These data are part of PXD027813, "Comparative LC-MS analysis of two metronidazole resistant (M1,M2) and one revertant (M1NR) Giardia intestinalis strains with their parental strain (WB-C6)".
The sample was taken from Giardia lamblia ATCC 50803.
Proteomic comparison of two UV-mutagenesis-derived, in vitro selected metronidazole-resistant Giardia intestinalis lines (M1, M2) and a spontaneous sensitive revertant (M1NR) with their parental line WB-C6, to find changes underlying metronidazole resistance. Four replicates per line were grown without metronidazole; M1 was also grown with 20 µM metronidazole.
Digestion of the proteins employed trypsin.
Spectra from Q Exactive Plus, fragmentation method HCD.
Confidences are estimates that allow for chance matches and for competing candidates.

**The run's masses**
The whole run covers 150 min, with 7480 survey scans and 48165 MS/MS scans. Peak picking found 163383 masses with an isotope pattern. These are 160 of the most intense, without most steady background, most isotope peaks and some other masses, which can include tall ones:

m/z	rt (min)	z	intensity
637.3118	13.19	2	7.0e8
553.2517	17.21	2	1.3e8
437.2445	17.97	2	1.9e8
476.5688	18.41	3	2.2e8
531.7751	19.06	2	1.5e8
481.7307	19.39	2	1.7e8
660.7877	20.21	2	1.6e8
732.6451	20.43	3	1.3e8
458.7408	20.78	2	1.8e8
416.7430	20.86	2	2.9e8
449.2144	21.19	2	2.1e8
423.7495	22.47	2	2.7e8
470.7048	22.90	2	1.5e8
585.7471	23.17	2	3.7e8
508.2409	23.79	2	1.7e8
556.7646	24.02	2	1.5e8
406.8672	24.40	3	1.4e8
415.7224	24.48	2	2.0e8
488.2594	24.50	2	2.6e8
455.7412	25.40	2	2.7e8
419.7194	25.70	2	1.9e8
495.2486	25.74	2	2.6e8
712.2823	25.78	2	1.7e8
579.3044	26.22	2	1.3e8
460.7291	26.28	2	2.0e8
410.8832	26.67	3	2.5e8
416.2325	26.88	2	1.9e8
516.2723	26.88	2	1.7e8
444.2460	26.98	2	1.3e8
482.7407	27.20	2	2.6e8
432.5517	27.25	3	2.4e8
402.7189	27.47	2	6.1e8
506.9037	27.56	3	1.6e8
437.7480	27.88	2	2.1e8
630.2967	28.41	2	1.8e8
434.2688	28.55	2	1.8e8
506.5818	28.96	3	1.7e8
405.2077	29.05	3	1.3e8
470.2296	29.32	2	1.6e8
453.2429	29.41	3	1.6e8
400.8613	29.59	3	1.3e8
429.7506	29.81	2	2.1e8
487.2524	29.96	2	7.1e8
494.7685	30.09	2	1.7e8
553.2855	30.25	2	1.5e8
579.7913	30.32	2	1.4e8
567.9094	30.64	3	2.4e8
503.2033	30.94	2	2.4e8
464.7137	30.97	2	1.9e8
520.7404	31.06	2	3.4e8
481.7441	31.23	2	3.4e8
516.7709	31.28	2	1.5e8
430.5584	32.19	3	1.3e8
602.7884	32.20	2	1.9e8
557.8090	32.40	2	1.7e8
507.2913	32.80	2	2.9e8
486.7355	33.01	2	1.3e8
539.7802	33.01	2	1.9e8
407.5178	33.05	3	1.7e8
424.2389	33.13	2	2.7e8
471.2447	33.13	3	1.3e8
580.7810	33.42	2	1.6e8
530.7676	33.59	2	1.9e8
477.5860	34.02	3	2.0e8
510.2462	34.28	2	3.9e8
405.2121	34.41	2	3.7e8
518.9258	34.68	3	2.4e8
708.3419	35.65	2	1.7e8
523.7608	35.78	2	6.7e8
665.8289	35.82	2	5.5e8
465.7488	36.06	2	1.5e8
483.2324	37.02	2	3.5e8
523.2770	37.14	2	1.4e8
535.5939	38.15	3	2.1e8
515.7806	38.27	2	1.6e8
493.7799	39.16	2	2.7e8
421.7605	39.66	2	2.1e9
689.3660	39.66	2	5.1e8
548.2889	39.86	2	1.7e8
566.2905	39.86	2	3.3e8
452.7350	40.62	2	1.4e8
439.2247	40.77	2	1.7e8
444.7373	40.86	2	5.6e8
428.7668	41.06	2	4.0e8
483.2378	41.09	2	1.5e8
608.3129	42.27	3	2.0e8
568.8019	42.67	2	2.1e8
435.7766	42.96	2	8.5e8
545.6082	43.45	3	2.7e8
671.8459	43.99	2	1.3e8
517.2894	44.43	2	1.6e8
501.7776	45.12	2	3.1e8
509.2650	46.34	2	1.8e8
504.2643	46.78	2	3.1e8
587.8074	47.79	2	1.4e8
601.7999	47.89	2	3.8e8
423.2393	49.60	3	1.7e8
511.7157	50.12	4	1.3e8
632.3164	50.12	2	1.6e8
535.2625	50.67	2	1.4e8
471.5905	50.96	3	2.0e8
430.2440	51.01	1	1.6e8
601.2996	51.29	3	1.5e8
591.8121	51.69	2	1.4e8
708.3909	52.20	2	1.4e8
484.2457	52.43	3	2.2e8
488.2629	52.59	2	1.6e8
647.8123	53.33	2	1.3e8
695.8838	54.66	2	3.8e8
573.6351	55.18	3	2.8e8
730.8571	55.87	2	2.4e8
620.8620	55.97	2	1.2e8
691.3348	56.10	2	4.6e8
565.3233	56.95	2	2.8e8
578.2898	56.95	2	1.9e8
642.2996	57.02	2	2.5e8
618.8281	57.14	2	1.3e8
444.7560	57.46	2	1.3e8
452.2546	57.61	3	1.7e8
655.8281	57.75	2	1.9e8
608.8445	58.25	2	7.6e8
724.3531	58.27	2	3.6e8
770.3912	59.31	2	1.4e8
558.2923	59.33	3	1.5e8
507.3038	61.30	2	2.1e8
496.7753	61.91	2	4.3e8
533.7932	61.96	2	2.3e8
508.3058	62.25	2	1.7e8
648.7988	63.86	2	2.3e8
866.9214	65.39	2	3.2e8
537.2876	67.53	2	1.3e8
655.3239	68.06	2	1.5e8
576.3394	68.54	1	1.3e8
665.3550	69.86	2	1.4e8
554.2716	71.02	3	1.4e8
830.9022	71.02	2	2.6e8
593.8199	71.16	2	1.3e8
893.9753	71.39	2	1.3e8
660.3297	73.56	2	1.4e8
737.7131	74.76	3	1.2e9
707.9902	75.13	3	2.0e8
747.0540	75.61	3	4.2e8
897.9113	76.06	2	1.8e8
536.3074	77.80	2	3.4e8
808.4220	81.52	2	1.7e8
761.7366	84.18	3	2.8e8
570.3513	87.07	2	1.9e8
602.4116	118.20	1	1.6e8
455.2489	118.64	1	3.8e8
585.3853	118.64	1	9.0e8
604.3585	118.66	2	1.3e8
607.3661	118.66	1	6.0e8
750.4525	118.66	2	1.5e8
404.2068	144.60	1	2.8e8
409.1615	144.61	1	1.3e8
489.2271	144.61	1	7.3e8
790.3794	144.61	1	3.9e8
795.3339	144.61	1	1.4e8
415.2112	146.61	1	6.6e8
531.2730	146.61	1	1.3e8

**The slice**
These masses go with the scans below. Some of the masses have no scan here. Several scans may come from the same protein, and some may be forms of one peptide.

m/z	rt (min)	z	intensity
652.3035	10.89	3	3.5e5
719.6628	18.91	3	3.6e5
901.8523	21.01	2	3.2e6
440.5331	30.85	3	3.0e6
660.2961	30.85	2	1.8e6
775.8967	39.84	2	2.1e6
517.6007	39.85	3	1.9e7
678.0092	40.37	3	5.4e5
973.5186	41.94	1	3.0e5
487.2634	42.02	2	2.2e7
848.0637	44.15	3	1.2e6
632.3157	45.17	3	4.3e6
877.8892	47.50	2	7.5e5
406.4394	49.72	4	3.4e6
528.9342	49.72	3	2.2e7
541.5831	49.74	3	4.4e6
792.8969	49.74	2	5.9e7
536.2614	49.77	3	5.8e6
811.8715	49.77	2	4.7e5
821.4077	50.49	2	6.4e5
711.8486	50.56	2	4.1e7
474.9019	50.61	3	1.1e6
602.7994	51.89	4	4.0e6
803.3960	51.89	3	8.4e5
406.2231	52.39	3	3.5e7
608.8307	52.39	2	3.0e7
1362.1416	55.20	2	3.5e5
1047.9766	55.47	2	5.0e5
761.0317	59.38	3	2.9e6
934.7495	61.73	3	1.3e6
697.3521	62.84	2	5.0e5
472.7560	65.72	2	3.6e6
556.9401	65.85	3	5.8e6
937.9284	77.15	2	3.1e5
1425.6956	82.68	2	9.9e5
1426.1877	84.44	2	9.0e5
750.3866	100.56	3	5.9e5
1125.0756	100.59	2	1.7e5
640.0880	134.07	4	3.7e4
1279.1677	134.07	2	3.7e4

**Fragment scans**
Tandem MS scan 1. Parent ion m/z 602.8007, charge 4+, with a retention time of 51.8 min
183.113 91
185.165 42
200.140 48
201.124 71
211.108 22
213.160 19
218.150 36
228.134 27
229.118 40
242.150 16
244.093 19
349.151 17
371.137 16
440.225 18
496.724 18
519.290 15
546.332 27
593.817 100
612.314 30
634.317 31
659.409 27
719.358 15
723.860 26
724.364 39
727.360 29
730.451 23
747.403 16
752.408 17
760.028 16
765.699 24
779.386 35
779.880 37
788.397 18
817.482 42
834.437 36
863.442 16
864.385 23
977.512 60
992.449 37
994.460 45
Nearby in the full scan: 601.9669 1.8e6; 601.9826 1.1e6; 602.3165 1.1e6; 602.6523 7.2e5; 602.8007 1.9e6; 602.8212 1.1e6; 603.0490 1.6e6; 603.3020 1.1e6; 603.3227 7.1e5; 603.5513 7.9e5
Identified fragments:
a2: 201.124
y8: 994.460
b2: 229.118
y7: 834.437
y5: 634.317
y19³⁺: 727.360
y20³⁺: 765.699
b2-H2O: 211.108
y6: 747.403
y4: 519.290
y12²⁺: 719.358
Leading candidate: LDSANNDKITTLQC(+57.02)SLDESRK
Reliability: good

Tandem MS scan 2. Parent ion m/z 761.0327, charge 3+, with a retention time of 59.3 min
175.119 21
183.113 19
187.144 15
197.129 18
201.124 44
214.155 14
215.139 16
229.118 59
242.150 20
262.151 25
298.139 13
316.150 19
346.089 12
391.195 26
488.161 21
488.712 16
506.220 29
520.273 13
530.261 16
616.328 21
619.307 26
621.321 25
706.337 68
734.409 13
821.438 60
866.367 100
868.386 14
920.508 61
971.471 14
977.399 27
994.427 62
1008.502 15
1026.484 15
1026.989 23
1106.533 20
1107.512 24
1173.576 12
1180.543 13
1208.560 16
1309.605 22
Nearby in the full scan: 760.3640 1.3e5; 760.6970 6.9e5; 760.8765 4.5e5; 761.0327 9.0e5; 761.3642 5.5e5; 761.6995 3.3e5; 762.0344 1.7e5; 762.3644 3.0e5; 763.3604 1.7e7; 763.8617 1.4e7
Identified fragments:
y7: 866.367
y6: 706.337
y8: 994.427
b2: 229.118
a2: 201.124
y4: 506.220
y8-NH3: 977.399
y5: 619.307
y3: 391.195
y2: 262.151
y9: 1107.512
y18²⁺ 13C: 1026.989
y11: 1309.605
y1: 175.119
int LQ: 242.150
b3: 316.150
int IT-H2O: 197.129
int IT: 215.139
y8-H2O²⁺: 488.712
y10: 1208.560
int IT-CO: 187.144
y18²⁺: 1026.484
b9: 971.471
int LQ-CO: 214.155
b3-H2O: 298.139
b11: 1173.576
Leading candidate: LDSANNDKITTLQC(+57.02)SLDESR via the M+1 peak
Reliability: firm

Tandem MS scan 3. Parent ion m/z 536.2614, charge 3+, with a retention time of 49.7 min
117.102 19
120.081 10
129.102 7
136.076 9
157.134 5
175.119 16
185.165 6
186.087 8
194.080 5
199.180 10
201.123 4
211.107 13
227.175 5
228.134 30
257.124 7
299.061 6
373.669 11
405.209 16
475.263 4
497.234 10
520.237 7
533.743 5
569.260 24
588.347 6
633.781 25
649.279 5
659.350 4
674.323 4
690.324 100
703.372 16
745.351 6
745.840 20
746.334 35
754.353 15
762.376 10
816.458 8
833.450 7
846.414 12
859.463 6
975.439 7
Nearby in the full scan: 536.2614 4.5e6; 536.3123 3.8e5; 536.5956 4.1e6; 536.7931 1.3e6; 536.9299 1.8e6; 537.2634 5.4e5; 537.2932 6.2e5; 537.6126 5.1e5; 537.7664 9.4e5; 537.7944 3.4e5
Identified fragments: nothing assigned
Leading candidate: unassigned

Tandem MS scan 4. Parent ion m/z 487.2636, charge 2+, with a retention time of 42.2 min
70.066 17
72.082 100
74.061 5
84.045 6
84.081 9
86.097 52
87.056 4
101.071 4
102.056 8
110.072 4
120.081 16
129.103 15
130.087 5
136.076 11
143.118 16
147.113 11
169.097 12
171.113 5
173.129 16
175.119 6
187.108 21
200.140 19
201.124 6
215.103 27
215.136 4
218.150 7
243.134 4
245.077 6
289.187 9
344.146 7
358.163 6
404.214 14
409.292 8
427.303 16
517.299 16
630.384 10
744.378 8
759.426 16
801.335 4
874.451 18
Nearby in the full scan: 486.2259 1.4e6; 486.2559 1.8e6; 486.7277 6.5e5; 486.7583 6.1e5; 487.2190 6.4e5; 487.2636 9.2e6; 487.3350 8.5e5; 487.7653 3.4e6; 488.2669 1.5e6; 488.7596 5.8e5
Identified fragments:
immonium V: 72.082
immonium L/I: 86.097
b2: 215.103
a2: 187.108
y2-H2O: 200.140
y8: 874.451
y7: 759.426
y5: 517.299
y1-H2O: 129.103
y4: 404.214
y1: 147.113
y6: 630.384
y3: 289.187
immonium K-NH3: 84.081
immonium E: 102.056
y2: 218.150
b3: 344.146
immonium E-H2O: 84.045
int DEL: 358.163
int DE: 245.077
y2-NH3: 201.124
y1-NH3: 130.087
int EL: 243.134
Leading candidate: VDELIDAAK
Reliability: firm

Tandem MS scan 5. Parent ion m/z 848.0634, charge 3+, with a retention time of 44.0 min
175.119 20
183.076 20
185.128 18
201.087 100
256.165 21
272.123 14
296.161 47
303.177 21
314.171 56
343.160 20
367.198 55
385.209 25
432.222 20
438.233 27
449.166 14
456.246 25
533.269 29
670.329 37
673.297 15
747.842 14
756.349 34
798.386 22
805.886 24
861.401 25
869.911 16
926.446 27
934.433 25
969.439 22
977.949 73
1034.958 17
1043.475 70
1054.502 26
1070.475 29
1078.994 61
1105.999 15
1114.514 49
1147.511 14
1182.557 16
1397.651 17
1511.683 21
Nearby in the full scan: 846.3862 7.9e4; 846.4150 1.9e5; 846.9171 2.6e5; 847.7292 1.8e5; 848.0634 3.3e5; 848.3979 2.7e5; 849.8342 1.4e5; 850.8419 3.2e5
Identified fragments:
b2: 201.087
y16²⁺: 977.949
y17²⁺: 1043.475
y18²⁺: 1078.994
b3: 314.171
b4-H2O: 367.198
y19²⁺: 1114.514
b3-H2O: 296.161
y5: 670.329
y12²⁺: 756.349
y4: 533.269
y18-NH3²⁺: 1070.475
y7: 926.446
b5-H2O: 438.233
y8: 1054.502
b5: 456.246
b4: 385.209
y14-NH3²⁺: 861.401
y15²⁺: 934.433
y13²⁺: 805.886
y16-NH3²⁺: 969.439
y6: 798.386
int ALA: 256.165
y2: 303.177
y12: 1511.683
y3: 432.222
y1: 175.119
b2-H2O: 183.076
int AL: 185.128
y17-NH3²⁺: 1034.958
y11: 1397.651
y14²⁺: 869.911
y9: 1182.557
y19-NH3²⁺: 1105.999
y12-NH3²⁺: 747.842
Leading candidate: EALAAMSEQVNSQQQQQHTEQR via the M+1 peak
Reliability: firm

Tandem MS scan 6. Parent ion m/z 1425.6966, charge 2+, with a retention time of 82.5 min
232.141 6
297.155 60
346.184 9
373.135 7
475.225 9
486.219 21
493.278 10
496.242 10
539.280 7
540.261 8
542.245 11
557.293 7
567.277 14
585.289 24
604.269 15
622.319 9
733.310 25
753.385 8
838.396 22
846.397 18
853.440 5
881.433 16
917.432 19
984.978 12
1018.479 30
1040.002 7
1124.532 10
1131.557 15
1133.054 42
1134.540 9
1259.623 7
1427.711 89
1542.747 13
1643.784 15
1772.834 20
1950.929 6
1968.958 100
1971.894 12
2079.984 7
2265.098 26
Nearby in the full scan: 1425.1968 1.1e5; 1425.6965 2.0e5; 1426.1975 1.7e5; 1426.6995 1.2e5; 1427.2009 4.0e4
Identified fragments:
y18: 1968.958
y13: 1427.711
int PAQ: 297.155
y21²⁺: 1133.054
y9: 1018.479
y21: 2265.098
y6: 733.310
b6: 585.289
y16: 1772.834
y8: 917.432
y7: 846.397
b9: 881.433
y5: 604.269
y10: 1131.557
y15: 1643.784
b6-H2O: 567.277
y14: 1542.747
y18²⁺: 984.978
int PVETD: 542.245
b5-H2O: 496.242
y21-NH3²⁺: 1124.532
int PAQPV: 493.278
y4: 475.225
int PAQPVE: 622.319
y3: 346.184
b8: 753.385
y19-NH3: 2079.984
y11: 1259.623
y19-H2O²⁺: 1040.002
a6: 557.293
int EEN: 373.135
y2: 232.141
y18-H2O: 1950.929
a9: 853.440
Leading candidate: ELVDGAPAQPVETDPAQLTALEEENGR via the M+1 peak
Reliability: firm

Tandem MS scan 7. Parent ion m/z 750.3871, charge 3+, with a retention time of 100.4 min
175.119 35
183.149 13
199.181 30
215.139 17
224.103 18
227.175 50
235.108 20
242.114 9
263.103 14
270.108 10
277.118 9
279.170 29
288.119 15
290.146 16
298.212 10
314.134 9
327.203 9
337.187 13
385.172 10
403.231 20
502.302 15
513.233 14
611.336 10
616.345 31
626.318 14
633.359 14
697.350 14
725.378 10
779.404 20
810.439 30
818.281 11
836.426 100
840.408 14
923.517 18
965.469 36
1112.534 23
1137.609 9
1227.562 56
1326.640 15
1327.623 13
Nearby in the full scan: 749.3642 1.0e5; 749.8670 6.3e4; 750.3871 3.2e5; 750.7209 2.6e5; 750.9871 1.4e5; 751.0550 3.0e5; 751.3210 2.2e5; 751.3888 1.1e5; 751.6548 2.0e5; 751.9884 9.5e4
Identified fragments:
y7: 836.426
y10: 1227.562
b2: 227.175
y8: 965.469
y1: 175.119
y5: 616.345
a2: 199.181
b8: 810.439
y9: 1112.534
y3: 403.231
int DF-CO: 235.108
y6: 779.404
b9: 923.517
y2: 290.146
int SEA: 288.119
y11: 1326.640
y4: 502.302
int DF: 263.103
int PSEAQ: 513.233
int PSEAQL: 626.318
int SEA-H2O: 270.108
b3: 298.212
b6: 611.336
int APSE: 385.172
int PSE: 314.134
int NVI: 327.203
int FE: 277.118
b11: 1137.609
Leading candidate: LLAPSEAQLVDFEGYNVIDR
Reliability: firm

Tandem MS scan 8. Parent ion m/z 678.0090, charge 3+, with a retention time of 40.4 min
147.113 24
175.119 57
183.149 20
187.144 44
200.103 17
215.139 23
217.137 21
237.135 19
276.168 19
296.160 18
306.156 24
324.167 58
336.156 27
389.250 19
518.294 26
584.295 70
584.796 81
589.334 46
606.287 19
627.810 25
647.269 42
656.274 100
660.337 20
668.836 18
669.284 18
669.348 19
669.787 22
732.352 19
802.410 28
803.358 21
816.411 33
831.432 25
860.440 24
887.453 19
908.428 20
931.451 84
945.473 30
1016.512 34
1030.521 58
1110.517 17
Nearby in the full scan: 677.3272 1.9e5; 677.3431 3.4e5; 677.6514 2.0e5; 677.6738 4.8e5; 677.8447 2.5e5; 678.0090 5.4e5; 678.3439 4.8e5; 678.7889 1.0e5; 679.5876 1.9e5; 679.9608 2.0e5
Identified fragments:
y1: 175.119
y5: 589.334
y9: 1016.512
b8: 816.411
y8: 945.473
y4: 518.294
y7: 831.432
y3: 389.250
b9: 887.453
y2: 276.168
Leading candidate: KVN(+0.98)GSLSEAQANNQAEITR via the M+1 peak
Reliability: good

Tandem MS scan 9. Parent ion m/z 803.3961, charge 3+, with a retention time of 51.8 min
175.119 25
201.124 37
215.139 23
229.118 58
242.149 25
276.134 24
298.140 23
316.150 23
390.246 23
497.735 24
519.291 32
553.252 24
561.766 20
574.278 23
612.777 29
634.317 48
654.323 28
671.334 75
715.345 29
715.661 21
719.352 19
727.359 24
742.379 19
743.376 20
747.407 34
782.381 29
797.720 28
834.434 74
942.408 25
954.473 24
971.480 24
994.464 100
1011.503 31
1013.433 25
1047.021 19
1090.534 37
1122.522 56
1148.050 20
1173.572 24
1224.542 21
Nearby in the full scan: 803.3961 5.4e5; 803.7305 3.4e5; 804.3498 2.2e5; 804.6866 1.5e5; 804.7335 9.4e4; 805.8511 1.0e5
The same neutral mass as scan 1, in a different charge state and at about the same time. Recurring here: that scan's b2, y4, y5, y6, y7, y8, y12²⁺ and y19³⁺.
Identified fragments:
y8: 994.464
y7: 834.434
b2: 229.118
y9: 1122.522
y5: 634.317
a2: 201.124
y19²⁺: 1090.534
y6: 747.407
y4: 519.291
y17²⁺: 1011.503
precursor-NH3³⁺: 797.720
int LQ: 242.149
y8²⁺: 497.735
y16²⁺: 954.473
y19³⁺: 727.359
y9-NH3²⁺: 553.252
b9: 971.480
b11: 1173.572
int IT: 215.139
b3: 316.150
y3: 390.246
b3-H2O: 298.140
y9²⁺: 561.766
y20²⁺: 1148.050
y18²⁺: 1047.021
y12²⁺: 719.352
Leading candidate: LDSANNDKITTLQC(+57.02)SLDESRK
Reliability: firm

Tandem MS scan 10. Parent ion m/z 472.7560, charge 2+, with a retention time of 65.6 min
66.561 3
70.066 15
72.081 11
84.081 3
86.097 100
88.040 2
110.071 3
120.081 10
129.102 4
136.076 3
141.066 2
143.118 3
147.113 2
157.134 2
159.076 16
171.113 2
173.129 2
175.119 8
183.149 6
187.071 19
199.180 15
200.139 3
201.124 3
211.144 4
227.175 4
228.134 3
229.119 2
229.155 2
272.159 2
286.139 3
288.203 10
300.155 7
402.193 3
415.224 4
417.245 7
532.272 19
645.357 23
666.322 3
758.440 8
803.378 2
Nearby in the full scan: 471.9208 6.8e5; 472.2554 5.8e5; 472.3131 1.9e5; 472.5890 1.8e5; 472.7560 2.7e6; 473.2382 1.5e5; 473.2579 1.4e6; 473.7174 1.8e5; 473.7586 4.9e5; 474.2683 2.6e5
Identified fragments:
immonium L/I: 86.097
y5: 645.357
b2: 187.071
y4: 532.272
a2: 159.076
int LI-CO: 199.180
y2: 288.203
y6: 758.440
y1: 175.119
b3: 300.155
y3: 417.245
int LI: 227.175
int ID-CO: 201.124
a1: 88.040
a3: 272.159
int ID: 229.119
Leading candidate: DALIDELR
Reliability: good
Runners-up: DALLDEIR, speculative

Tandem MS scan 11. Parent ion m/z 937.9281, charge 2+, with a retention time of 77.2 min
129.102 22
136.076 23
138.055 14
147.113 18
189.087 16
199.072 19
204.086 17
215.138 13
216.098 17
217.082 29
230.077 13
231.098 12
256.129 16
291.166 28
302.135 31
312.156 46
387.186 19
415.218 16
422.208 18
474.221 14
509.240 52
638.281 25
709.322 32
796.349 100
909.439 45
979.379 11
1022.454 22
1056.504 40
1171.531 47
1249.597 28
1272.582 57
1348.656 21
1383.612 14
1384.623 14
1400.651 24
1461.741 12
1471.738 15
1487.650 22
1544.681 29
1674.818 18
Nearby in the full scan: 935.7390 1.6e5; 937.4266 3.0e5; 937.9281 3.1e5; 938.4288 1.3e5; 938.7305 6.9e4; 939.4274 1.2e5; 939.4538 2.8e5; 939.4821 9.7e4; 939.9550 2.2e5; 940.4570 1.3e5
Identified fragments:
y8: 796.349
y12: 1272.582
y5: 509.240
y11: 1171.531
b3-H2O: 312.156
y9: 909.439
y10: 1056.504
y7: 709.322
b2: 217.082
y15: 1544.681
y3: 291.166
y6: 638.281
y13: 1400.651
y1-H2O: 129.102
y14: 1487.650
b2-H2O: 199.072
b4: 387.186
y1: 147.113
y4: 422.208
int SQ: 216.098
a2: 189.087
b5: 474.221
y13-NH3 13C: 1384.623
y13-NH3: 1383.612
int TL: 215.138
Leading candidate: DTLGSQTDFLSAESMGSK via the M+1 peak
Reliability: firm

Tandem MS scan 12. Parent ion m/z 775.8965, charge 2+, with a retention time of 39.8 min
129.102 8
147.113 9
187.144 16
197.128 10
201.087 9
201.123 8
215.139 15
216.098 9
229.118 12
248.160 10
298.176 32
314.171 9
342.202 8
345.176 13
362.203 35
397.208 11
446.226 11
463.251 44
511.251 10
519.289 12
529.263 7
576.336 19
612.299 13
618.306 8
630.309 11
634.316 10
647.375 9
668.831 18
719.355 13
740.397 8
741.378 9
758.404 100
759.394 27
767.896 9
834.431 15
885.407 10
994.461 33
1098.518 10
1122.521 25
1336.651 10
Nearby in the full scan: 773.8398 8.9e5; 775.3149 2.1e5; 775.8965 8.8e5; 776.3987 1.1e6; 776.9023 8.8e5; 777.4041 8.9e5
Compared with scan 9, the neutral mass is about 857.39 Da lighter. Shared peaks include that scan's y4, y5, y7, y8, y9 and y12²⁺.
Identified fragments:
y8: 994.461
b3-H2O: 298.176
y9: 1122.521
y11²⁺: 668.831
a2: 187.144
b2: 215.139
y7: 834.431
y12²⁺: 719.355
y4: 519.289
y5: 634.316
b2-H2O: 197.128
y11: 1336.651
y1: 147.113
y10²⁺: 618.306
y1-H2O: 129.102
Leading candidate: ITTLQC(+57.02)SLDESRK
Reliability: firm

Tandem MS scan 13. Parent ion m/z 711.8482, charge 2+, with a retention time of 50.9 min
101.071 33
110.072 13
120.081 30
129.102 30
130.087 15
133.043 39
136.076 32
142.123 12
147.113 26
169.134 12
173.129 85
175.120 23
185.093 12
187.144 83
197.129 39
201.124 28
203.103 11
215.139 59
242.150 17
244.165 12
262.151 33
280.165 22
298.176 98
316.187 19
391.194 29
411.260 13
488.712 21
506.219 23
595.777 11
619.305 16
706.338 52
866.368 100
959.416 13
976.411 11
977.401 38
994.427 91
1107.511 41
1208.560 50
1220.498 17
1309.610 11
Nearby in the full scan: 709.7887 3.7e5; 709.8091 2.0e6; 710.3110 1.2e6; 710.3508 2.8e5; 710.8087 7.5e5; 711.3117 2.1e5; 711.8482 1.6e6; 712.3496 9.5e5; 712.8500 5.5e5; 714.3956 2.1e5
Against scan 12, the neutral mass is about 128.10 Da lighter. Recurring here: scan 12's b2. Shifted by that mass: scan 12's y4 to 391.194 (y3 here), y5 to 506.219 (y4 here), y7 to 706.338 (y6 here), y8 to 866.368 (y7 here), y9 to 994.427 (y8 here).
Identified fragments:
y7: 866.368
b3-H2O: 298.176
y8: 994.427
int SL-CO: 173.129
a2: 187.144
b2: 215.139
y6: 706.338
y10: 1208.560
y9: 1107.511
immonium C(cam): 133.043
b2-H2O: 197.129
y8-NH3: 977.401
immonium Q: 101.071
y2: 262.151
y3: 391.194
int SL: 201.124
y1: 175.120
y4: 506.219
y8-H2O²⁺: 488.712
b3: 316.187
int LQ: 242.150
y5: 619.305
b4-H2O: 411.260
int TT-H2O: 185.093
int TT: 203.103
y11: 1309.610
y8-H2O: 976.411
y10-H2O²⁺: 595.777
Leading candidate: ITTLQC(+57.02)SLDESR
Reliability: firm

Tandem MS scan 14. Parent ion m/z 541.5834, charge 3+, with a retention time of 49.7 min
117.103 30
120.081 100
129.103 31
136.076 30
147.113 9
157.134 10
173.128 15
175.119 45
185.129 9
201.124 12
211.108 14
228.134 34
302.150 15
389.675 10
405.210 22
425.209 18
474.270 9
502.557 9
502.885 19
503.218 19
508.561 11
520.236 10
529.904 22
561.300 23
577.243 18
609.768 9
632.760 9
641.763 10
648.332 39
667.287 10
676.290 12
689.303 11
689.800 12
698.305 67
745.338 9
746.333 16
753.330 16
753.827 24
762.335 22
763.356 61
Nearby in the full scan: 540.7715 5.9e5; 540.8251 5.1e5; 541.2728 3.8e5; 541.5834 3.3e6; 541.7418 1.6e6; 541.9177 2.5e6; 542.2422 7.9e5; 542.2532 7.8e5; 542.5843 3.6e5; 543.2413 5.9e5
Identified fragments:
y12²⁺: 698.305
y1: 175.119
b2: 228.134
y13-NH3²⁺: 753.827
y13²⁺: 762.335
y3: 405.210
y6: 746.333
y13-H2O²⁺: 753.330
b2-NH3: 211.108
y12-NH3²⁺: 689.800
y12-H2O²⁺: 689.303
y13³⁺: 508.561
y11²⁺: 641.763
y4: 520.236
y11-H2O²⁺: 632.760
Leading candidate: VQLEAAQVPEDTER with a calcium ion in place of two protons (+37.947 Da) (unlocalised)
Reliability: good

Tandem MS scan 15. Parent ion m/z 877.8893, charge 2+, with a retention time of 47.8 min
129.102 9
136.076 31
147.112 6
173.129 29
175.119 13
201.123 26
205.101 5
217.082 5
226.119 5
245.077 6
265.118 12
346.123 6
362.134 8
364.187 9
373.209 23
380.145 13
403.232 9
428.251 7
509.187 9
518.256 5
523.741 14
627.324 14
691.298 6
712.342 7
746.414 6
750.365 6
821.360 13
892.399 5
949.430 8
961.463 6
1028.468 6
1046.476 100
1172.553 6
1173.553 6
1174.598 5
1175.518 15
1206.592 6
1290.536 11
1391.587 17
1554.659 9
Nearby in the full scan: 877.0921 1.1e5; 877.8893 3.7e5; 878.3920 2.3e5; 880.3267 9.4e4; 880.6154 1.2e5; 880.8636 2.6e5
Identified fragments:
y10: 1046.476
immonium Y: 136.076
a2: 173.129
b2: 201.123
y13: 1391.587
y11: 1175.518
y10²⁺: 523.741
y7: 821.360
y1: 175.119
int YTD: 380.145
int YT: 265.118
y12: 1290.536
int YTDE: 509.187
y3: 403.232
b3: 364.187
y14: 1554.659
int YTD-H2O: 362.134
y9: 949.430
int DE: 245.077
b6-H2O: 691.298
y10-H2O: 1028.468
int TDE: 346.123
y4: 518.256
int TD: 217.082
int PGA: 226.119
y8: 892.399
Leading candidate: TVYTDEPGASSEDLDR
Reliability: firm

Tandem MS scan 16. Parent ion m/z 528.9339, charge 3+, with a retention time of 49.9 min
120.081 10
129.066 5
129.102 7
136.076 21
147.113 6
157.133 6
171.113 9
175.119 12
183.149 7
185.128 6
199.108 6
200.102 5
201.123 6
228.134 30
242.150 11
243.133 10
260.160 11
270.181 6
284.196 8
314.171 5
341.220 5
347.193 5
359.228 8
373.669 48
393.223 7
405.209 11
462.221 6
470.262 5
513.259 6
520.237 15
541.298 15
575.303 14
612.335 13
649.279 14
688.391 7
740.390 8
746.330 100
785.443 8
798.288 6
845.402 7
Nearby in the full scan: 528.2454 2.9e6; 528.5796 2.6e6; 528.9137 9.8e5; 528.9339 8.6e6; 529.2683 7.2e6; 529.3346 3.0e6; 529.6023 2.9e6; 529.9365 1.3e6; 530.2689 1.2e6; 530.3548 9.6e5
Relative to scan 14, the neutral mass is about 37.95 Da lighter. Recurring here: that scan's b2, y1, y3, y4 and y6.
Identified fragments:
y6: 746.330
y6²⁺: 373.669
b2: 228.134
b5: 541.298
y4: 520.237
y5: 649.279
b6: 612.335
y1: 175.119
int QL: 242.150
y3: 405.209
int LE: 243.133
b7: 740.390
y7: 845.402
int LEA: 314.171
b3: 341.220
b4: 470.262
int AQ: 200.102
Leading candidate: VQLEAAQVPEDTER
Reliability: firm

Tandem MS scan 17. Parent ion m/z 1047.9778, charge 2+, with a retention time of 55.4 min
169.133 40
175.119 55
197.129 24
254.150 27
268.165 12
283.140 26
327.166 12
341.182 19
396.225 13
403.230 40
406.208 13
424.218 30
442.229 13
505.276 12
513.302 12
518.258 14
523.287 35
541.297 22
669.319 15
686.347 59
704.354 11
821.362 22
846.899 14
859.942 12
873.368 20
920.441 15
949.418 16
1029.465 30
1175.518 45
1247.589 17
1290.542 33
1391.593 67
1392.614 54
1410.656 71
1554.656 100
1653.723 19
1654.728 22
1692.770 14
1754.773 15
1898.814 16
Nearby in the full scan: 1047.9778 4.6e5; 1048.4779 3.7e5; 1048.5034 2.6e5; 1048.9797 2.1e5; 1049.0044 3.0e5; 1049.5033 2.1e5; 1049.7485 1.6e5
Relative to scan 15, the neutral mass is about 340.18 Da heavier. The peaks in common include that scan's y3, y4, y7, y9, y11, y12, y13 and y14. Shifted by that mass: that scan's b2 to 541.297 (b6 here), b3 to 704.354 (b7 here).
Identified fragments:
y14: 1554.656
y13: 1391.593
b7-H2O: 686.347
y1: 175.119
y11: 1175.518
a2: 169.133
y3: 403.230
b6-H2O: 523.287
y12: 1290.542
b5-H2O: 424.218
b3: 254.150
b2: 197.129
y15 13C: 1654.728
b6: 541.297
y7: 821.362
y15: 1653.723
b4: 341.182
y9: 949.418
y18: 1898.814
y16: 1754.773
b9: 920.441
y4: 518.258
b5: 442.229
a6: 513.302
b7: 704.354
Leading candidate: PVGSTVYTDEPGASSEDLDR
Reliability: firm

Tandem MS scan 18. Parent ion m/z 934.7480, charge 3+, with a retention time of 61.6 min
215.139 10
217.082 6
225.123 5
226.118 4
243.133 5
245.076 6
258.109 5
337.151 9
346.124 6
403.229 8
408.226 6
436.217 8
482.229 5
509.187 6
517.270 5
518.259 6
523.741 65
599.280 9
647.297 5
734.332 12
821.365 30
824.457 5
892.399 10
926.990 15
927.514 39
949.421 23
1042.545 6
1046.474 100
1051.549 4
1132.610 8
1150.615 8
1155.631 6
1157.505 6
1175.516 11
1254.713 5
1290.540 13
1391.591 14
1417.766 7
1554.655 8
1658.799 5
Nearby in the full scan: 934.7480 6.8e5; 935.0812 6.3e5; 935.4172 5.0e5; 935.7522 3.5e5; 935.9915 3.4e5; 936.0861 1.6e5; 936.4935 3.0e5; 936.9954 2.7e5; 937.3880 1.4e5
Compared with scan 17, the neutral mass is about 707.28 Da heavier. Shared peaks include that scan's y3, y4, y7, y9, y11, y12, y13 and y14.
Identified fragments:
y10: 1046.474
y10²⁺: 523.741
y7: 821.365
y9: 949.421
y13: 1391.591
y12: 1290.540
y6: 734.332
y11: 1175.516
a2: 215.139
y8: 892.399
b11-H3PO4: 1150.615
y14: 1554.655
y3: 403.229
y4: 518.259
int TD: 217.082
y11-H2O: 1157.505
int TDE: 346.124
int DE: 245.076
int YTDE: 509.187
b2-H2O: 225.123
b7: 824.457
b4-H2O: 482.229
b2: 243.133
y5: 647.297
int EQ: 258.109
b15-H3PO4: 1658.799
int PGA: 226.118
b10-H3PO4: 1051.549
Leading candidate: ELEQKPVGS(+79.97)TVYTDEPGASSEDLDR
Reliability: fair
Runners-up: ELEQKPVGST(+79.97)VYTDEPGASSEDLDR, speculative

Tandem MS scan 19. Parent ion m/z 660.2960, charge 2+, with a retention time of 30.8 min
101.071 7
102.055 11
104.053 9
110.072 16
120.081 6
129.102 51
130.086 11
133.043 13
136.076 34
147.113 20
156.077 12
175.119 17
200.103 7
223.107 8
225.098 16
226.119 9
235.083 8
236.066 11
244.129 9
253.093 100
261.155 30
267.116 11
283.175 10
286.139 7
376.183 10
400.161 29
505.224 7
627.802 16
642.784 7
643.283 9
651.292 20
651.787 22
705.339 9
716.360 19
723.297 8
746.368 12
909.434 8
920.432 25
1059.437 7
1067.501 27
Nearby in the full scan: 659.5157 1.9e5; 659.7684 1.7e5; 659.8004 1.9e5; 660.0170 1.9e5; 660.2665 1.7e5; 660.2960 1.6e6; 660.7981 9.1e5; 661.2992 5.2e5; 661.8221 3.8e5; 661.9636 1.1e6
Identified fragments:
b2: 253.093
y1-H2O: 129.102
y2: 261.155
b3: 400.161
y9: 1067.501
y8: 920.432
precursor-NH3²⁺: 651.787
precursor-H2O²⁺: 651.292
y1: 147.113
immonium H: 110.072
a2: 225.098
y1-NH3: 130.086
immonium E: 102.055
y3: 376.183
y6: 705.339
y2-NH3: 244.129
b2-H2O: 235.083
immonium Q: 101.071
b9: 1059.437
y4: 505.224
immonium F: 120.081
Leading candidate: DHFSQSLEDNK
Reliability: firm

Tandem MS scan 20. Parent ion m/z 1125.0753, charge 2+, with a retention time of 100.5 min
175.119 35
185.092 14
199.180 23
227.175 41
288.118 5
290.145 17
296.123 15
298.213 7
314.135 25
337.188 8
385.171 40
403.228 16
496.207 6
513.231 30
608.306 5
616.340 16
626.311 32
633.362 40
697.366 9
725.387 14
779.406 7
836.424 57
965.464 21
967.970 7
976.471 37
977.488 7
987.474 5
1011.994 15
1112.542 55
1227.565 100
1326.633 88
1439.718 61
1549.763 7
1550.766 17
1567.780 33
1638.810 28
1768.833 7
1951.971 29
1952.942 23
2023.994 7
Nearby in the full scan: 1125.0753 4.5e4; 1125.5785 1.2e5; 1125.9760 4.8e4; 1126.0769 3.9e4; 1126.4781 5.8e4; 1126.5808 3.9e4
The same neutral mass as scan 7, at another charge and at about the same time. The peaks in common include that scan's y3, y5, y6, y7, y8, y9, y10 and y11.
Identified fragments:
y10: 1227.565
y11: 1326.633
y12: 1439.718
y7: 836.424
y9: 1112.542
b2: 227.175
int APSE: 385.171
y17²⁺: 976.471
y1: 175.119
y13: 1567.780
int PSEAQL: 626.311
int PSEAQ: 513.231
y14: 1638.810
int PSE: 314.135
a2: 199.180
y8: 965.464
y13-NH3: 1550.766
y2: 290.145
y3: 403.228
y5: 616.340
int PSE-H2O: 296.123
y18²⁺: 1011.994
int PS: 185.092
y6: 779.406
y13-H2O: 1549.763
b3: 298.213
y17-NH3²⁺: 967.970
int SEA: 288.118
Leading candidate: LLAPSEAQLVDFEGYNVIDR
Reliability: firm

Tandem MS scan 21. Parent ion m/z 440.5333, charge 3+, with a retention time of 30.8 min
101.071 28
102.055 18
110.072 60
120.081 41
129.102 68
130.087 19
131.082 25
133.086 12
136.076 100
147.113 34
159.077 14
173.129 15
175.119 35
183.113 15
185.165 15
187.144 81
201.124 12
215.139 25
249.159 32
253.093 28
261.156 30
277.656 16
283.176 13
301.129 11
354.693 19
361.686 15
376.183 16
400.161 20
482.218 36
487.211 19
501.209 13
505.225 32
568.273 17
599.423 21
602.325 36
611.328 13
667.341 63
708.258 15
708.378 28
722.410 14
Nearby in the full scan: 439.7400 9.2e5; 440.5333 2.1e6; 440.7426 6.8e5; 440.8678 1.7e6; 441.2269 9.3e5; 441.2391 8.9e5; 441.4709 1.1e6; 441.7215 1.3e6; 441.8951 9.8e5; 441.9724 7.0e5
Same neutral mass as scan 19, at another charge and at about the same time. Recurring here: scan 19's b2, b3, y1, y2, y3 and y4.
Identified fragments:
y1-H2O: 129.102
immonium H: 110.072
immonium F: 120.081
y1: 147.113
y4: 505.225
y2: 261.156
immonium Q: 101.071
b2: 253.093
y2²⁺: 131.082
b3: 400.161
y4-H2O: 487.211
y1-NH3: 130.087
immonium E: 102.055
y3: 376.183
Leading candidate: DHFSQSLEDNK
Reliability: firm

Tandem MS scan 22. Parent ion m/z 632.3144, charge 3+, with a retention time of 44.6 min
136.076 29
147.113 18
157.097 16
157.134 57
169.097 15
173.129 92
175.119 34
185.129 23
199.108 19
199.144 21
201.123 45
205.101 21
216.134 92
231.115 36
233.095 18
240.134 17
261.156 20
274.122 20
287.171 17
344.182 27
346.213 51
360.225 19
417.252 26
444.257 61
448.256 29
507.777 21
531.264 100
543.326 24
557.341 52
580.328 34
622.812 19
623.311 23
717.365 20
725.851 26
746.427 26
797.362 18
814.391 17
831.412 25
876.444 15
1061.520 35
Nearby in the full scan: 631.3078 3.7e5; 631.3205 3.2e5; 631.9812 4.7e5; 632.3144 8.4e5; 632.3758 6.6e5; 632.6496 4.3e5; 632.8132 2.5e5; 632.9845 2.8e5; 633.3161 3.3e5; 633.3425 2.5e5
Identified fragments:
a2: 157.134
y14²⁺: 725.851
b2: 185.129
y1: 147.113
Leading candidate: AISATPAALQNEGDVDHGK via the M+1 peak
Reliability: speculative

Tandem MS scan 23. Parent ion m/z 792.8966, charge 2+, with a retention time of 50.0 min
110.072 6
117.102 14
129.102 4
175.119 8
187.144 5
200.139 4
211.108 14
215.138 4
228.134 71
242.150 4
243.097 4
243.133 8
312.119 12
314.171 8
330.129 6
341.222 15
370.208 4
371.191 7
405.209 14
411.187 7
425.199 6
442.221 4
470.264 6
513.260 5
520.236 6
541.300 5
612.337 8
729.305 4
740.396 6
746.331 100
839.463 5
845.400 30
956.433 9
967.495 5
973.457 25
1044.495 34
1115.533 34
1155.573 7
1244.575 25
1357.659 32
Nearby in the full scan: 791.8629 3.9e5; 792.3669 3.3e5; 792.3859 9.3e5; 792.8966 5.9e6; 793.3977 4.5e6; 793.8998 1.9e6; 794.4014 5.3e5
Same neutral mass as scan 16, at another charge and at about the same time. Recurring here: that scan's b5, b6, b7, y1, y3, y4, y6 and y7.
Identified fragments:
y6: 746.331
b2: 228.134
y9: 1044.495
y10: 1115.533
y12: 1357.659
y7: 845.400
y11: 1244.575
y8: 973.457
b3: 341.222
b2-NH3: 211.108
y3: 405.209
y8-NH3: 956.433
int LEA: 314.171
b6: 612.337
y1: 175.119
int LE: 243.133
int QLE: 371.191
b7: 740.396
b4: 470.264
y4: 520.236
b5: 541.300
b8: 839.463
int QL: 242.150
y6-NH3: 729.305
a2: 200.139
int AAQV: 370.208
int LE-CO: 215.138
Leading candidate: VQLEAAQVPEDTER
Reliability: firm

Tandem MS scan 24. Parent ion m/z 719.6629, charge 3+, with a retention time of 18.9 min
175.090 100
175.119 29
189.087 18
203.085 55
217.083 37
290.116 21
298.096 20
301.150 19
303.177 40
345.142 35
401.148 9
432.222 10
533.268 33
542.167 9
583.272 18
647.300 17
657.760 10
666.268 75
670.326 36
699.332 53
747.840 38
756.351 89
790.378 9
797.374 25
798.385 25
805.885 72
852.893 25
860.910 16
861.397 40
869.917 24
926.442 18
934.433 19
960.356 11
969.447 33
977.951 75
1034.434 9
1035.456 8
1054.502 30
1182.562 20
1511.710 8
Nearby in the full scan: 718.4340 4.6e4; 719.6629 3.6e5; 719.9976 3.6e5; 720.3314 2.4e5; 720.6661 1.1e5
Identified fragments:
a2: 175.090
y12²⁺: 756.351
y16²⁺: 977.951
y13²⁺: 805.885
b2: 203.085
y11²⁺: 699.332
y2: 303.177
y14-NH3²⁺: 861.397
y12-NH3²⁺: 747.840
int SE: 217.083
y5: 670.326
int SEQ: 345.142
y16-NH3²⁺: 969.447
y4: 533.268
y8: 1054.502
y1: 175.119
y6: 798.385
y13-NH3²⁺: 797.374
y14²⁺: 869.917
b3: 290.116
y9: 1182.562
int VNS: 301.150
y15²⁺: 934.433
y9-NH3²⁺: 583.272
y7: 926.442
int SE-CO: 189.087
y10-NH3²⁺: 647.300
y14-H2O²⁺: 860.910
y3: 432.222
b4-H2O: 401.148
Leading candidate: AMSEQVNSQQQQQHTEQR
Reliability: firm

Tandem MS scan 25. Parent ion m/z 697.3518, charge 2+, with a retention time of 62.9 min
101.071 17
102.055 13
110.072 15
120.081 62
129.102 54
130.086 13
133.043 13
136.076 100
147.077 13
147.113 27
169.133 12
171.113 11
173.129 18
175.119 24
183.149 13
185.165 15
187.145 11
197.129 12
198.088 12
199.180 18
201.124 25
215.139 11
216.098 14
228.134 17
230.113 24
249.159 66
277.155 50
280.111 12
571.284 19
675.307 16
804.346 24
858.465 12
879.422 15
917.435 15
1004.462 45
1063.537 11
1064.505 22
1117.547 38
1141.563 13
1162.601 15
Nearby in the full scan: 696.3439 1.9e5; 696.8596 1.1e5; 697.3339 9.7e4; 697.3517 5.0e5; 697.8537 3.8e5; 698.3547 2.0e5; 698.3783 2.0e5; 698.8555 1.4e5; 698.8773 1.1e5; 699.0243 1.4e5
Identified fragments:
immonium Y: 136.076
a2: 249.159
b2: 277.155
y8: 1004.462
y9: 1117.547
int LS: 201.124
y1: 175.119
y6: 804.346
int LS-CO: 173.129
immonium Q: 101.071
y5: 675.307
y7: 917.435
immonium E: 102.055
Leading candidate: YLLSLEEENQR
Reliability: firm

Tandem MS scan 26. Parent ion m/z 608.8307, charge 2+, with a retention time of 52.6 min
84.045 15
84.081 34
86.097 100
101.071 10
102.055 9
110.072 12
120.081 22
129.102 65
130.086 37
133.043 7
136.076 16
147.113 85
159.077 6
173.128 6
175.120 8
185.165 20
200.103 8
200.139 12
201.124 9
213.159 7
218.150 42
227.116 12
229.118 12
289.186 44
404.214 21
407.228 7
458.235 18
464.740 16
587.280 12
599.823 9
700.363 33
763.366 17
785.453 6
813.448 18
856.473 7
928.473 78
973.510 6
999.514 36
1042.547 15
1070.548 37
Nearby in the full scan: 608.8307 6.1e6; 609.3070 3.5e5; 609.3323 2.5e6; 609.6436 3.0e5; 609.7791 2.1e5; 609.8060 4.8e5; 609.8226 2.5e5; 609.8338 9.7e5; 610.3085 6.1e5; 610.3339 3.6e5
Compared with scan 4, the neutral mass is about 243.13 Da heavier. The peaks in common include that scan's y1, y2, y3 and y4. Moved by the same mass: that scan's b2 to 458.235 (b4 here), b3 to 587.280 (b5 here).
Identified fragments:
immonium L/I: 86.097
y1: 147.113
b8: 928.473
y1-H2O: 129.102
y3: 289.186
y2: 218.150
b10: 1070.548
y1-NH3: 130.086
b9: 999.514
immonium K-NH3: 84.081
b6: 700.363
y4: 404.214
b7: 813.448
b4: 458.235
b8²⁺: 464.740
a10: 1042.547
immonium E-H2O: 84.045
b2-NH3: 227.116
y2-H2O: 200.139
int ID: 229.118
b5: 587.280
precursor-H2O²⁺: 599.823
y2-NH3: 201.124
immonium E: 102.055
b7²⁺: 407.228
a7: 785.453
Leading candidate: SRVDELIDAAK
Reliability: firm

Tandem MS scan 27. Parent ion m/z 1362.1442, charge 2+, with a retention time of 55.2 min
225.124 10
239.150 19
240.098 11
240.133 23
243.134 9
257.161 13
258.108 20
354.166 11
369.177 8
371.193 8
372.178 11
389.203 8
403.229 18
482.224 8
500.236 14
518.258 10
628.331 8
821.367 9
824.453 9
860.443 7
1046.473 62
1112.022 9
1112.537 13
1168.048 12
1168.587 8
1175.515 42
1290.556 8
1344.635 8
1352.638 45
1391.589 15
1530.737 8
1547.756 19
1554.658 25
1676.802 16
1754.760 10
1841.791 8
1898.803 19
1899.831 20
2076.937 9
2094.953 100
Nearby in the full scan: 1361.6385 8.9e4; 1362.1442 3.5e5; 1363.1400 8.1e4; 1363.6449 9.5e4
Identified fragments:
y20: 2094.953
y10: 1046.473
precursor-H2O²⁺: 1352.638
y11: 1175.515
y14: 1554.658
int EQ: 258.108
y18: 1898.803
b14: 1547.756
y3: 403.229
b15: 1676.802
y13: 1391.589
b4: 500.236
int QK: 257.161
b3-H2O: 354.166
b3: 372.178
int EQ-H2O: 240.098
y4: 518.258
b2-H2O: 225.124
y16: 1754.760
b7: 824.453
y7: 821.367
y21²⁺: 1112.022
y20-H2O: 2076.937
b2: 243.134
y17: 1841.791
y12: 1290.556
int LEQ: 371.193
b5: 628.331
b14-NH3: 1530.737
b4-H2O: 482.224
Leading candidate: ELEQKPVGSTVYTDEPGASSEDLDR via the M+1 peak
Reliability: firm

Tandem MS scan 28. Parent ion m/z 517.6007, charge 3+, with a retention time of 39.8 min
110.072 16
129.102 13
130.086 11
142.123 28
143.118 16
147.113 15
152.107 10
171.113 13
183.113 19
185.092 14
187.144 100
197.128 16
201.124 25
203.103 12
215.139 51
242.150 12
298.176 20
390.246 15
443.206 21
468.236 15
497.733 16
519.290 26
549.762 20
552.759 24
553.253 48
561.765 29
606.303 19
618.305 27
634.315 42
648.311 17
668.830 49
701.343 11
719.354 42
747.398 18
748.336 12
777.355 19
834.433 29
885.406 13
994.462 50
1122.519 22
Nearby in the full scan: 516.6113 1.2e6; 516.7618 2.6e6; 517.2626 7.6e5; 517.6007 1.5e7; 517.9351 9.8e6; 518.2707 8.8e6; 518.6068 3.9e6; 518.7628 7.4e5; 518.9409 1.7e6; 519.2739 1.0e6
The same neutral mass as scan 12, at another charge and at about the same time. The peaks in common include scan 12's y4, y5, y7, y8, y9, y10²⁺, y11²⁺ and y12²⁺.
Identified fragments:
a2: 187.144
b2: 215.139
y8: 994.462
y11²⁺: 668.830
y9-NH3²⁺: 553.253
y5: 634.315
y12²⁺: 719.354
y9²⁺: 561.765
y7: 834.433
y10²⁺: 618.305
y4: 519.290
int SL: 201.124
y9-H2O²⁺: 552.759
y9: 1122.519
b3-H2O: 298.176
int SL-H2O: 183.113
y6: 747.398
b2-H2O: 197.128
y8²⁺: 497.733
y1: 147.113
y3: 390.246
int TT-H2O: 185.092
y1-H2O: 129.102
int TT: 203.103
int LQ: 242.150
y1-NH3: 130.086
Leading candidate: ITTLQC(+57.02)SLDESRK
Reliability: firm

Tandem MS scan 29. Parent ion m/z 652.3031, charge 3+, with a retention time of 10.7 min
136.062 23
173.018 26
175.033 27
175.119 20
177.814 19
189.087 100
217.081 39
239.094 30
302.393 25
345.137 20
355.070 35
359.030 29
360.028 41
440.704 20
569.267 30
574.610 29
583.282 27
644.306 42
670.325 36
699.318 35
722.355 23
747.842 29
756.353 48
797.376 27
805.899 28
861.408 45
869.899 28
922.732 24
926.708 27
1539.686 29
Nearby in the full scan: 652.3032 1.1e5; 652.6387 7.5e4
Compared with scan 24, this peptide measures about 202.08 Da lighter. Recurring here: scan 24's y1, y5, y11²⁺, y12²⁺, y13²⁺ and y14²⁺.
Identified fragments:
a2: 189.087
y12²⁺: 756.353
y14-NH3²⁺: 861.408
b2: 217.081
y5: 670.325
y11²⁺: 699.318
y12-NH3²⁺: 747.842
y14²⁺: 869.899
y13²⁺: 805.899
y13-NH3²⁺: 797.376
y9-NH3²⁺: 583.282
y1: 175.119
b3: 345.137
Leading candidate: SEQVNSQQQQQHTEQR
Reliability: good

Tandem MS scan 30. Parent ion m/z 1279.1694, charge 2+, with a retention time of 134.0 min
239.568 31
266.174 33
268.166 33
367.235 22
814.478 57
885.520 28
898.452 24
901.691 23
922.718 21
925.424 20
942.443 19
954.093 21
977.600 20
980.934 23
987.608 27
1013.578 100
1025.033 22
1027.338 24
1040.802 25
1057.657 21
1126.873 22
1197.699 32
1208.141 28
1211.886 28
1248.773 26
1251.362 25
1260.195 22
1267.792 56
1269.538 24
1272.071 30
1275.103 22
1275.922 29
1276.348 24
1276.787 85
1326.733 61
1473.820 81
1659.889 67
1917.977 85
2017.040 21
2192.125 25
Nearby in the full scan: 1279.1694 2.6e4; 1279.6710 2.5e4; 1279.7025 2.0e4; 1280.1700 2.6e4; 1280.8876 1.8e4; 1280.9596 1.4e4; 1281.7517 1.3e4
Identified fragments:
y9: 1013.578
y16: 1917.977
y13: 1473.820
y14: 1659.889
y12: 1326.733
y7: 814.478
b3: 268.166
y11: 1197.699
y8: 885.520
b9: 898.452
b4: 367.235
y17: 2017.040
Leading candidate: PAVVSSVEEWFEAIQAGQVELIR
Reliability: firm

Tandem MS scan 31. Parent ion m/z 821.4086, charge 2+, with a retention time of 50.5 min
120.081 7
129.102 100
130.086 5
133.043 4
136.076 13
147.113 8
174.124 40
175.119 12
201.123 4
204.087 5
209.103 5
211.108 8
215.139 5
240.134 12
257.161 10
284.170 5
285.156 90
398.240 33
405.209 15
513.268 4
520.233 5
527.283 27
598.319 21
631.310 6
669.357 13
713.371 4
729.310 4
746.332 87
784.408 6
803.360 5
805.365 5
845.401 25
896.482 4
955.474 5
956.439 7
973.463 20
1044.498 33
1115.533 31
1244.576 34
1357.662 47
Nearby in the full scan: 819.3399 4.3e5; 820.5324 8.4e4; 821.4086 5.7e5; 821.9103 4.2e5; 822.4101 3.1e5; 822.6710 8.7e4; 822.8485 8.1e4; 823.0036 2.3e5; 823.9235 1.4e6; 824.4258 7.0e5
Compared with scan 16, the neutral mass is about 57.02 Da heavier. The peaks in common include scan 16's y1, y3, y4, y6 and y7. Moved by the same mass: that scan's b2 to 285.156, b3 to 398.240, b4 to 527.283, b5 to 598.319, b6 to 669.357.
Identified fragments:
a1: 129.102
b2: 285.156
y6: 746.332
y12: 1357.662
y11: 1244.576
y9: 1044.498
b3: 398.240
y10: 1115.533
b4: 527.283
y7: 845.401
b5: 598.319
y8: 973.463
y3: 405.209
b6: 669.357
y1: 175.119
a2: 257.161
y8-NH3: 956.439
y4: 520.233
y6-NH3: 729.310
b8: 896.482
Leading candidate: (+57.02)-VQLEAAQVPEDTER
Reliability: fair

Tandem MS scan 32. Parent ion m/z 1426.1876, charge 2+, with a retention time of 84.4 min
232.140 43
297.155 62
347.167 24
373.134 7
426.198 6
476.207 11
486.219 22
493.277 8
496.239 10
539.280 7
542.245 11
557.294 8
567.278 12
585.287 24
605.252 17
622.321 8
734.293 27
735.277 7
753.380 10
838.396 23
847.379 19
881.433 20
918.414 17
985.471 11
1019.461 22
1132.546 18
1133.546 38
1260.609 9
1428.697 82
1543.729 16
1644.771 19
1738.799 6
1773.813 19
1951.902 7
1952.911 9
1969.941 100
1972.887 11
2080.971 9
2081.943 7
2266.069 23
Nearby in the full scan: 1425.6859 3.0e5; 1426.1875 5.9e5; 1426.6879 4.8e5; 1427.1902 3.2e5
Identified fragments:
y18: 1969.941
y13: 1428.697
int PAQ: 297.155
y2: 232.140
y21²⁺: 1133.546
y6: 734.293
b6: 585.287
y3: 347.167
y21: 2266.069
y9: 1019.461
b9: 881.433
y7: 847.379
y16: 1773.813
y15: 1644.771
y10: 1132.546
y8: 918.414
y5: 605.252
y14: 1543.729
b6-H2O: 567.278
y4: 476.207
y18²⁺: 985.471
int PVETD: 542.245
b5-H2O: 496.239
b8: 753.380
y18-NH3: 1952.911
y11: 1260.609
y19-NH3: 2080.971
a6: 557.294
int PAQPV: 493.277
int PAQPVE: 622.321
Leading candidate: ELVDGAPAQPVETDPAQLTALEEEN(+0.98)GR via the M+1 peak
Reliability: fair

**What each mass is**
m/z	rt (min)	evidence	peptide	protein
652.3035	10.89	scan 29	SEQVNSQQQQQHTEQR	Ankyrin repeat protein 1 (A8B4W8)
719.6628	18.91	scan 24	AMSEQVNSQQQQQHTEQR	Ankyrin repeat protein 1 (A8B4W8)
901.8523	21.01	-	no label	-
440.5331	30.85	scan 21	DHFSQSLEDNK	Ankyrin repeat protein 1 (A8B4W8)
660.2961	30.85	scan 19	DHFSQSLEDNK	Ankyrin repeat protein 1 (A8B4W8)
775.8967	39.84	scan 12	ITTLQC(+57.02)SLDESRK	a variant or close relative of Axoneme-associated protein GASP-180 (A0A644EY22)
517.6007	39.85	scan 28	ITTLQC(+57.02)SLDESRK	a variant or close relative of Axoneme-associated protein GASP-180 (A0A644EY22)
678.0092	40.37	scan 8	KVN(+0.98)GSLSEAQANNQAEITR via the M+1 peak	Ankyrin repeat protein 1 (A8B4W8)
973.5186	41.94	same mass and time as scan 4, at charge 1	VDELIDAAK	a variant or close relative of Axoneme-associated protein GASP-180 (A0A644EY22)
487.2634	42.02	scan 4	VDELIDAAK	a variant or close relative of Axoneme-associated protein GASP-180 (A0A644EY22)
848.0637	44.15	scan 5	EALAAMSEQVNSQQQQQHTEQR via the M+1 peak	Ankyrin repeat protein 1 (A8B4W8)
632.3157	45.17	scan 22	AISATPAALQNEGDVDHGK via the M+1 peak (only a guess)	Ankyrin repeat protein 1 (A8B4W8), if the peptide is right
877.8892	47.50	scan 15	TVYTDEPGASSEDLDR	a variant or close relative of Axoneme-associated protein GASP-180 (A0A644EY22)
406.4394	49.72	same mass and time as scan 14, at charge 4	VQLEAAQVPEDTER + a calcium ion in place of two protons (+37.947 Da) (site open)	a variant or close relative of Axoneme-associated protein GASP-180 (A0A644EY22)
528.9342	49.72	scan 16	VQLEAAQVPEDTER	a variant or close relative of Axoneme-associated protein GASP-180 (A0A644EY22)
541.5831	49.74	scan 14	VQLEAAQVPEDTER, carrying a calcium ion in place of two protons (+37.947 Da) at an undetermined site	a variant or close relative of Axoneme-associated protein GASP-180 (A0A644EY22)
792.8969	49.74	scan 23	VQLEAAQVPEDTER	a variant or close relative of Axoneme-associated protein GASP-180 (A0A644EY22)
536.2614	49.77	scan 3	no label	-
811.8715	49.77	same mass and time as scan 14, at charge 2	VQLEAAQVPEDTER and a calcium ion in place of two protons (+37.947 Da), position not fixed by the fragments	a variant or close relative of Axoneme-associated protein GASP-180 (A0A644EY22)
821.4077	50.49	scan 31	(+57.02)-VQLEAAQVPEDTER (uncertain)	a variant or close relative of Axoneme-associated protein GASP-180 (A0A644EY22), if the peptide is right
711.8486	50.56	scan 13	ITTLQC(+57.02)SLDESR	a variant or close relative of Axoneme-associated protein GASP-180 (A0A644EY22)
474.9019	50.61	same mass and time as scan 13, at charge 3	ITTLQC(+57.02)SLDESR	a variant or close relative of Axoneme-associated protein GASP-180 (A0A644EY22)
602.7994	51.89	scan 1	LDSANNDKITTLQC(+57.02)SLDESRK	a variant or close relative of Axoneme-associated protein GASP-180 (A0A644EY22)
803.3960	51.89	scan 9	LDSANNDKITTLQC(+57.02)SLDESRK	a variant or close relative of Axoneme-associated protein GASP-180 (A0A644EY22)
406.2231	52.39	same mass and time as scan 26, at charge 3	SRVDELIDAAK	a variant or close relative of Axoneme-associated protein GASP-180 (A0A644EY22)
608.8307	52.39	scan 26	SRVDELIDAAK	a variant or close relative of Axoneme-associated protein GASP-180 (A0A644EY22)
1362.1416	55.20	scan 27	ELEQKPVGSTVYTDEPGASSEDLDR via the M+1 peak	a variant or close relative of Axoneme-associated protein GASP-180 (A0A644EY22)
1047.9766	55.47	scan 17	PVGSTVYTDEPGASSEDLDR	a variant or close relative of Axoneme-associated protein GASP-180 (A0A644EY22)
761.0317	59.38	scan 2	LDSANNDKITTLQC(+57.02)SLDESR via the M+1 peak	a variant or close relative of Axoneme-associated protein GASP-180 (A0A644EY22)
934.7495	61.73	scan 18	ELEQKPVGS(+79.97)TVYTDEPGASSEDLDR (site uncertain)	a variant or close relative of Axoneme-associated protein GASP-180 (A0A644EY22)
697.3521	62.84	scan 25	YLLSLEEENQR	Ankyrin repeat protein 1 (A8B4W8)
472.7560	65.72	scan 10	DALIDELR	a variant or close relative of Axoneme-associated protein GASP-180 (A0A644EY22)
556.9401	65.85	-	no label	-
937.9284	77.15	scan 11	DTLGSQTDFLSAESMGSK via the M+1 peak	Ankyrin repeat protein 1 (A8B4W8)
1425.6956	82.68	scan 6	ELVDGAPAQPVETDPAQLTALEEENGR via the M+1 peak	a variant or close relative of Axoneme-associated protein GASP-180 (A0A644EY22)
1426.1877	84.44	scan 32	ELVDGAPAQPVETDPAQLTALEEEN(+0.98)GR via the M+1 peak (uncertain)	a variant or close relative of Axoneme-associated protein GASP-180 (A0A644EY22), if the peptide is right
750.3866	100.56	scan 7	LLAPSEAQLVDFEGYNVIDR	Ankyrin repeat protein 1 (A8B4W8)
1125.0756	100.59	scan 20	LLAPSEAQLVDFEGYNVIDR	Ankyrin repeat protein 1 (A8B4W8)
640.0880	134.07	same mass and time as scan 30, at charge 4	PAVVSSVEEWFEAIQAGQVELIR	Axoneme-associated protein GASP-180 (A0A644EY22)
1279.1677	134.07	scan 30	PAVVSSVEEWFEAIQAGQVELIR	Axoneme-associated protein GASP-180 (A0A644EY22)

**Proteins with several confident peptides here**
- Scans 1, 2, 4, 6, 9, 10, 12, 13, 14, 15, 16, 17, 18, 23, 26, 27, 28 and 30: 13 peptides of Axoneme-associated protein GASP-180 (GL50803_0061565, A0A644EY22) or of its close relatives. Scans 31 and 32 may belong here too.
- Scans 5, 7, 8, 11, 19, 20, 21, 24, 25 and 29: 8 peptides of Ankyrin repeat protein 1 (GL50803_003746, A8B4W8). These scans cover residues 434-455, 671-689, 711-728, 802-812, 824-834 and 1054-1073 of its 1101 residues. Scan 22 may belong here too.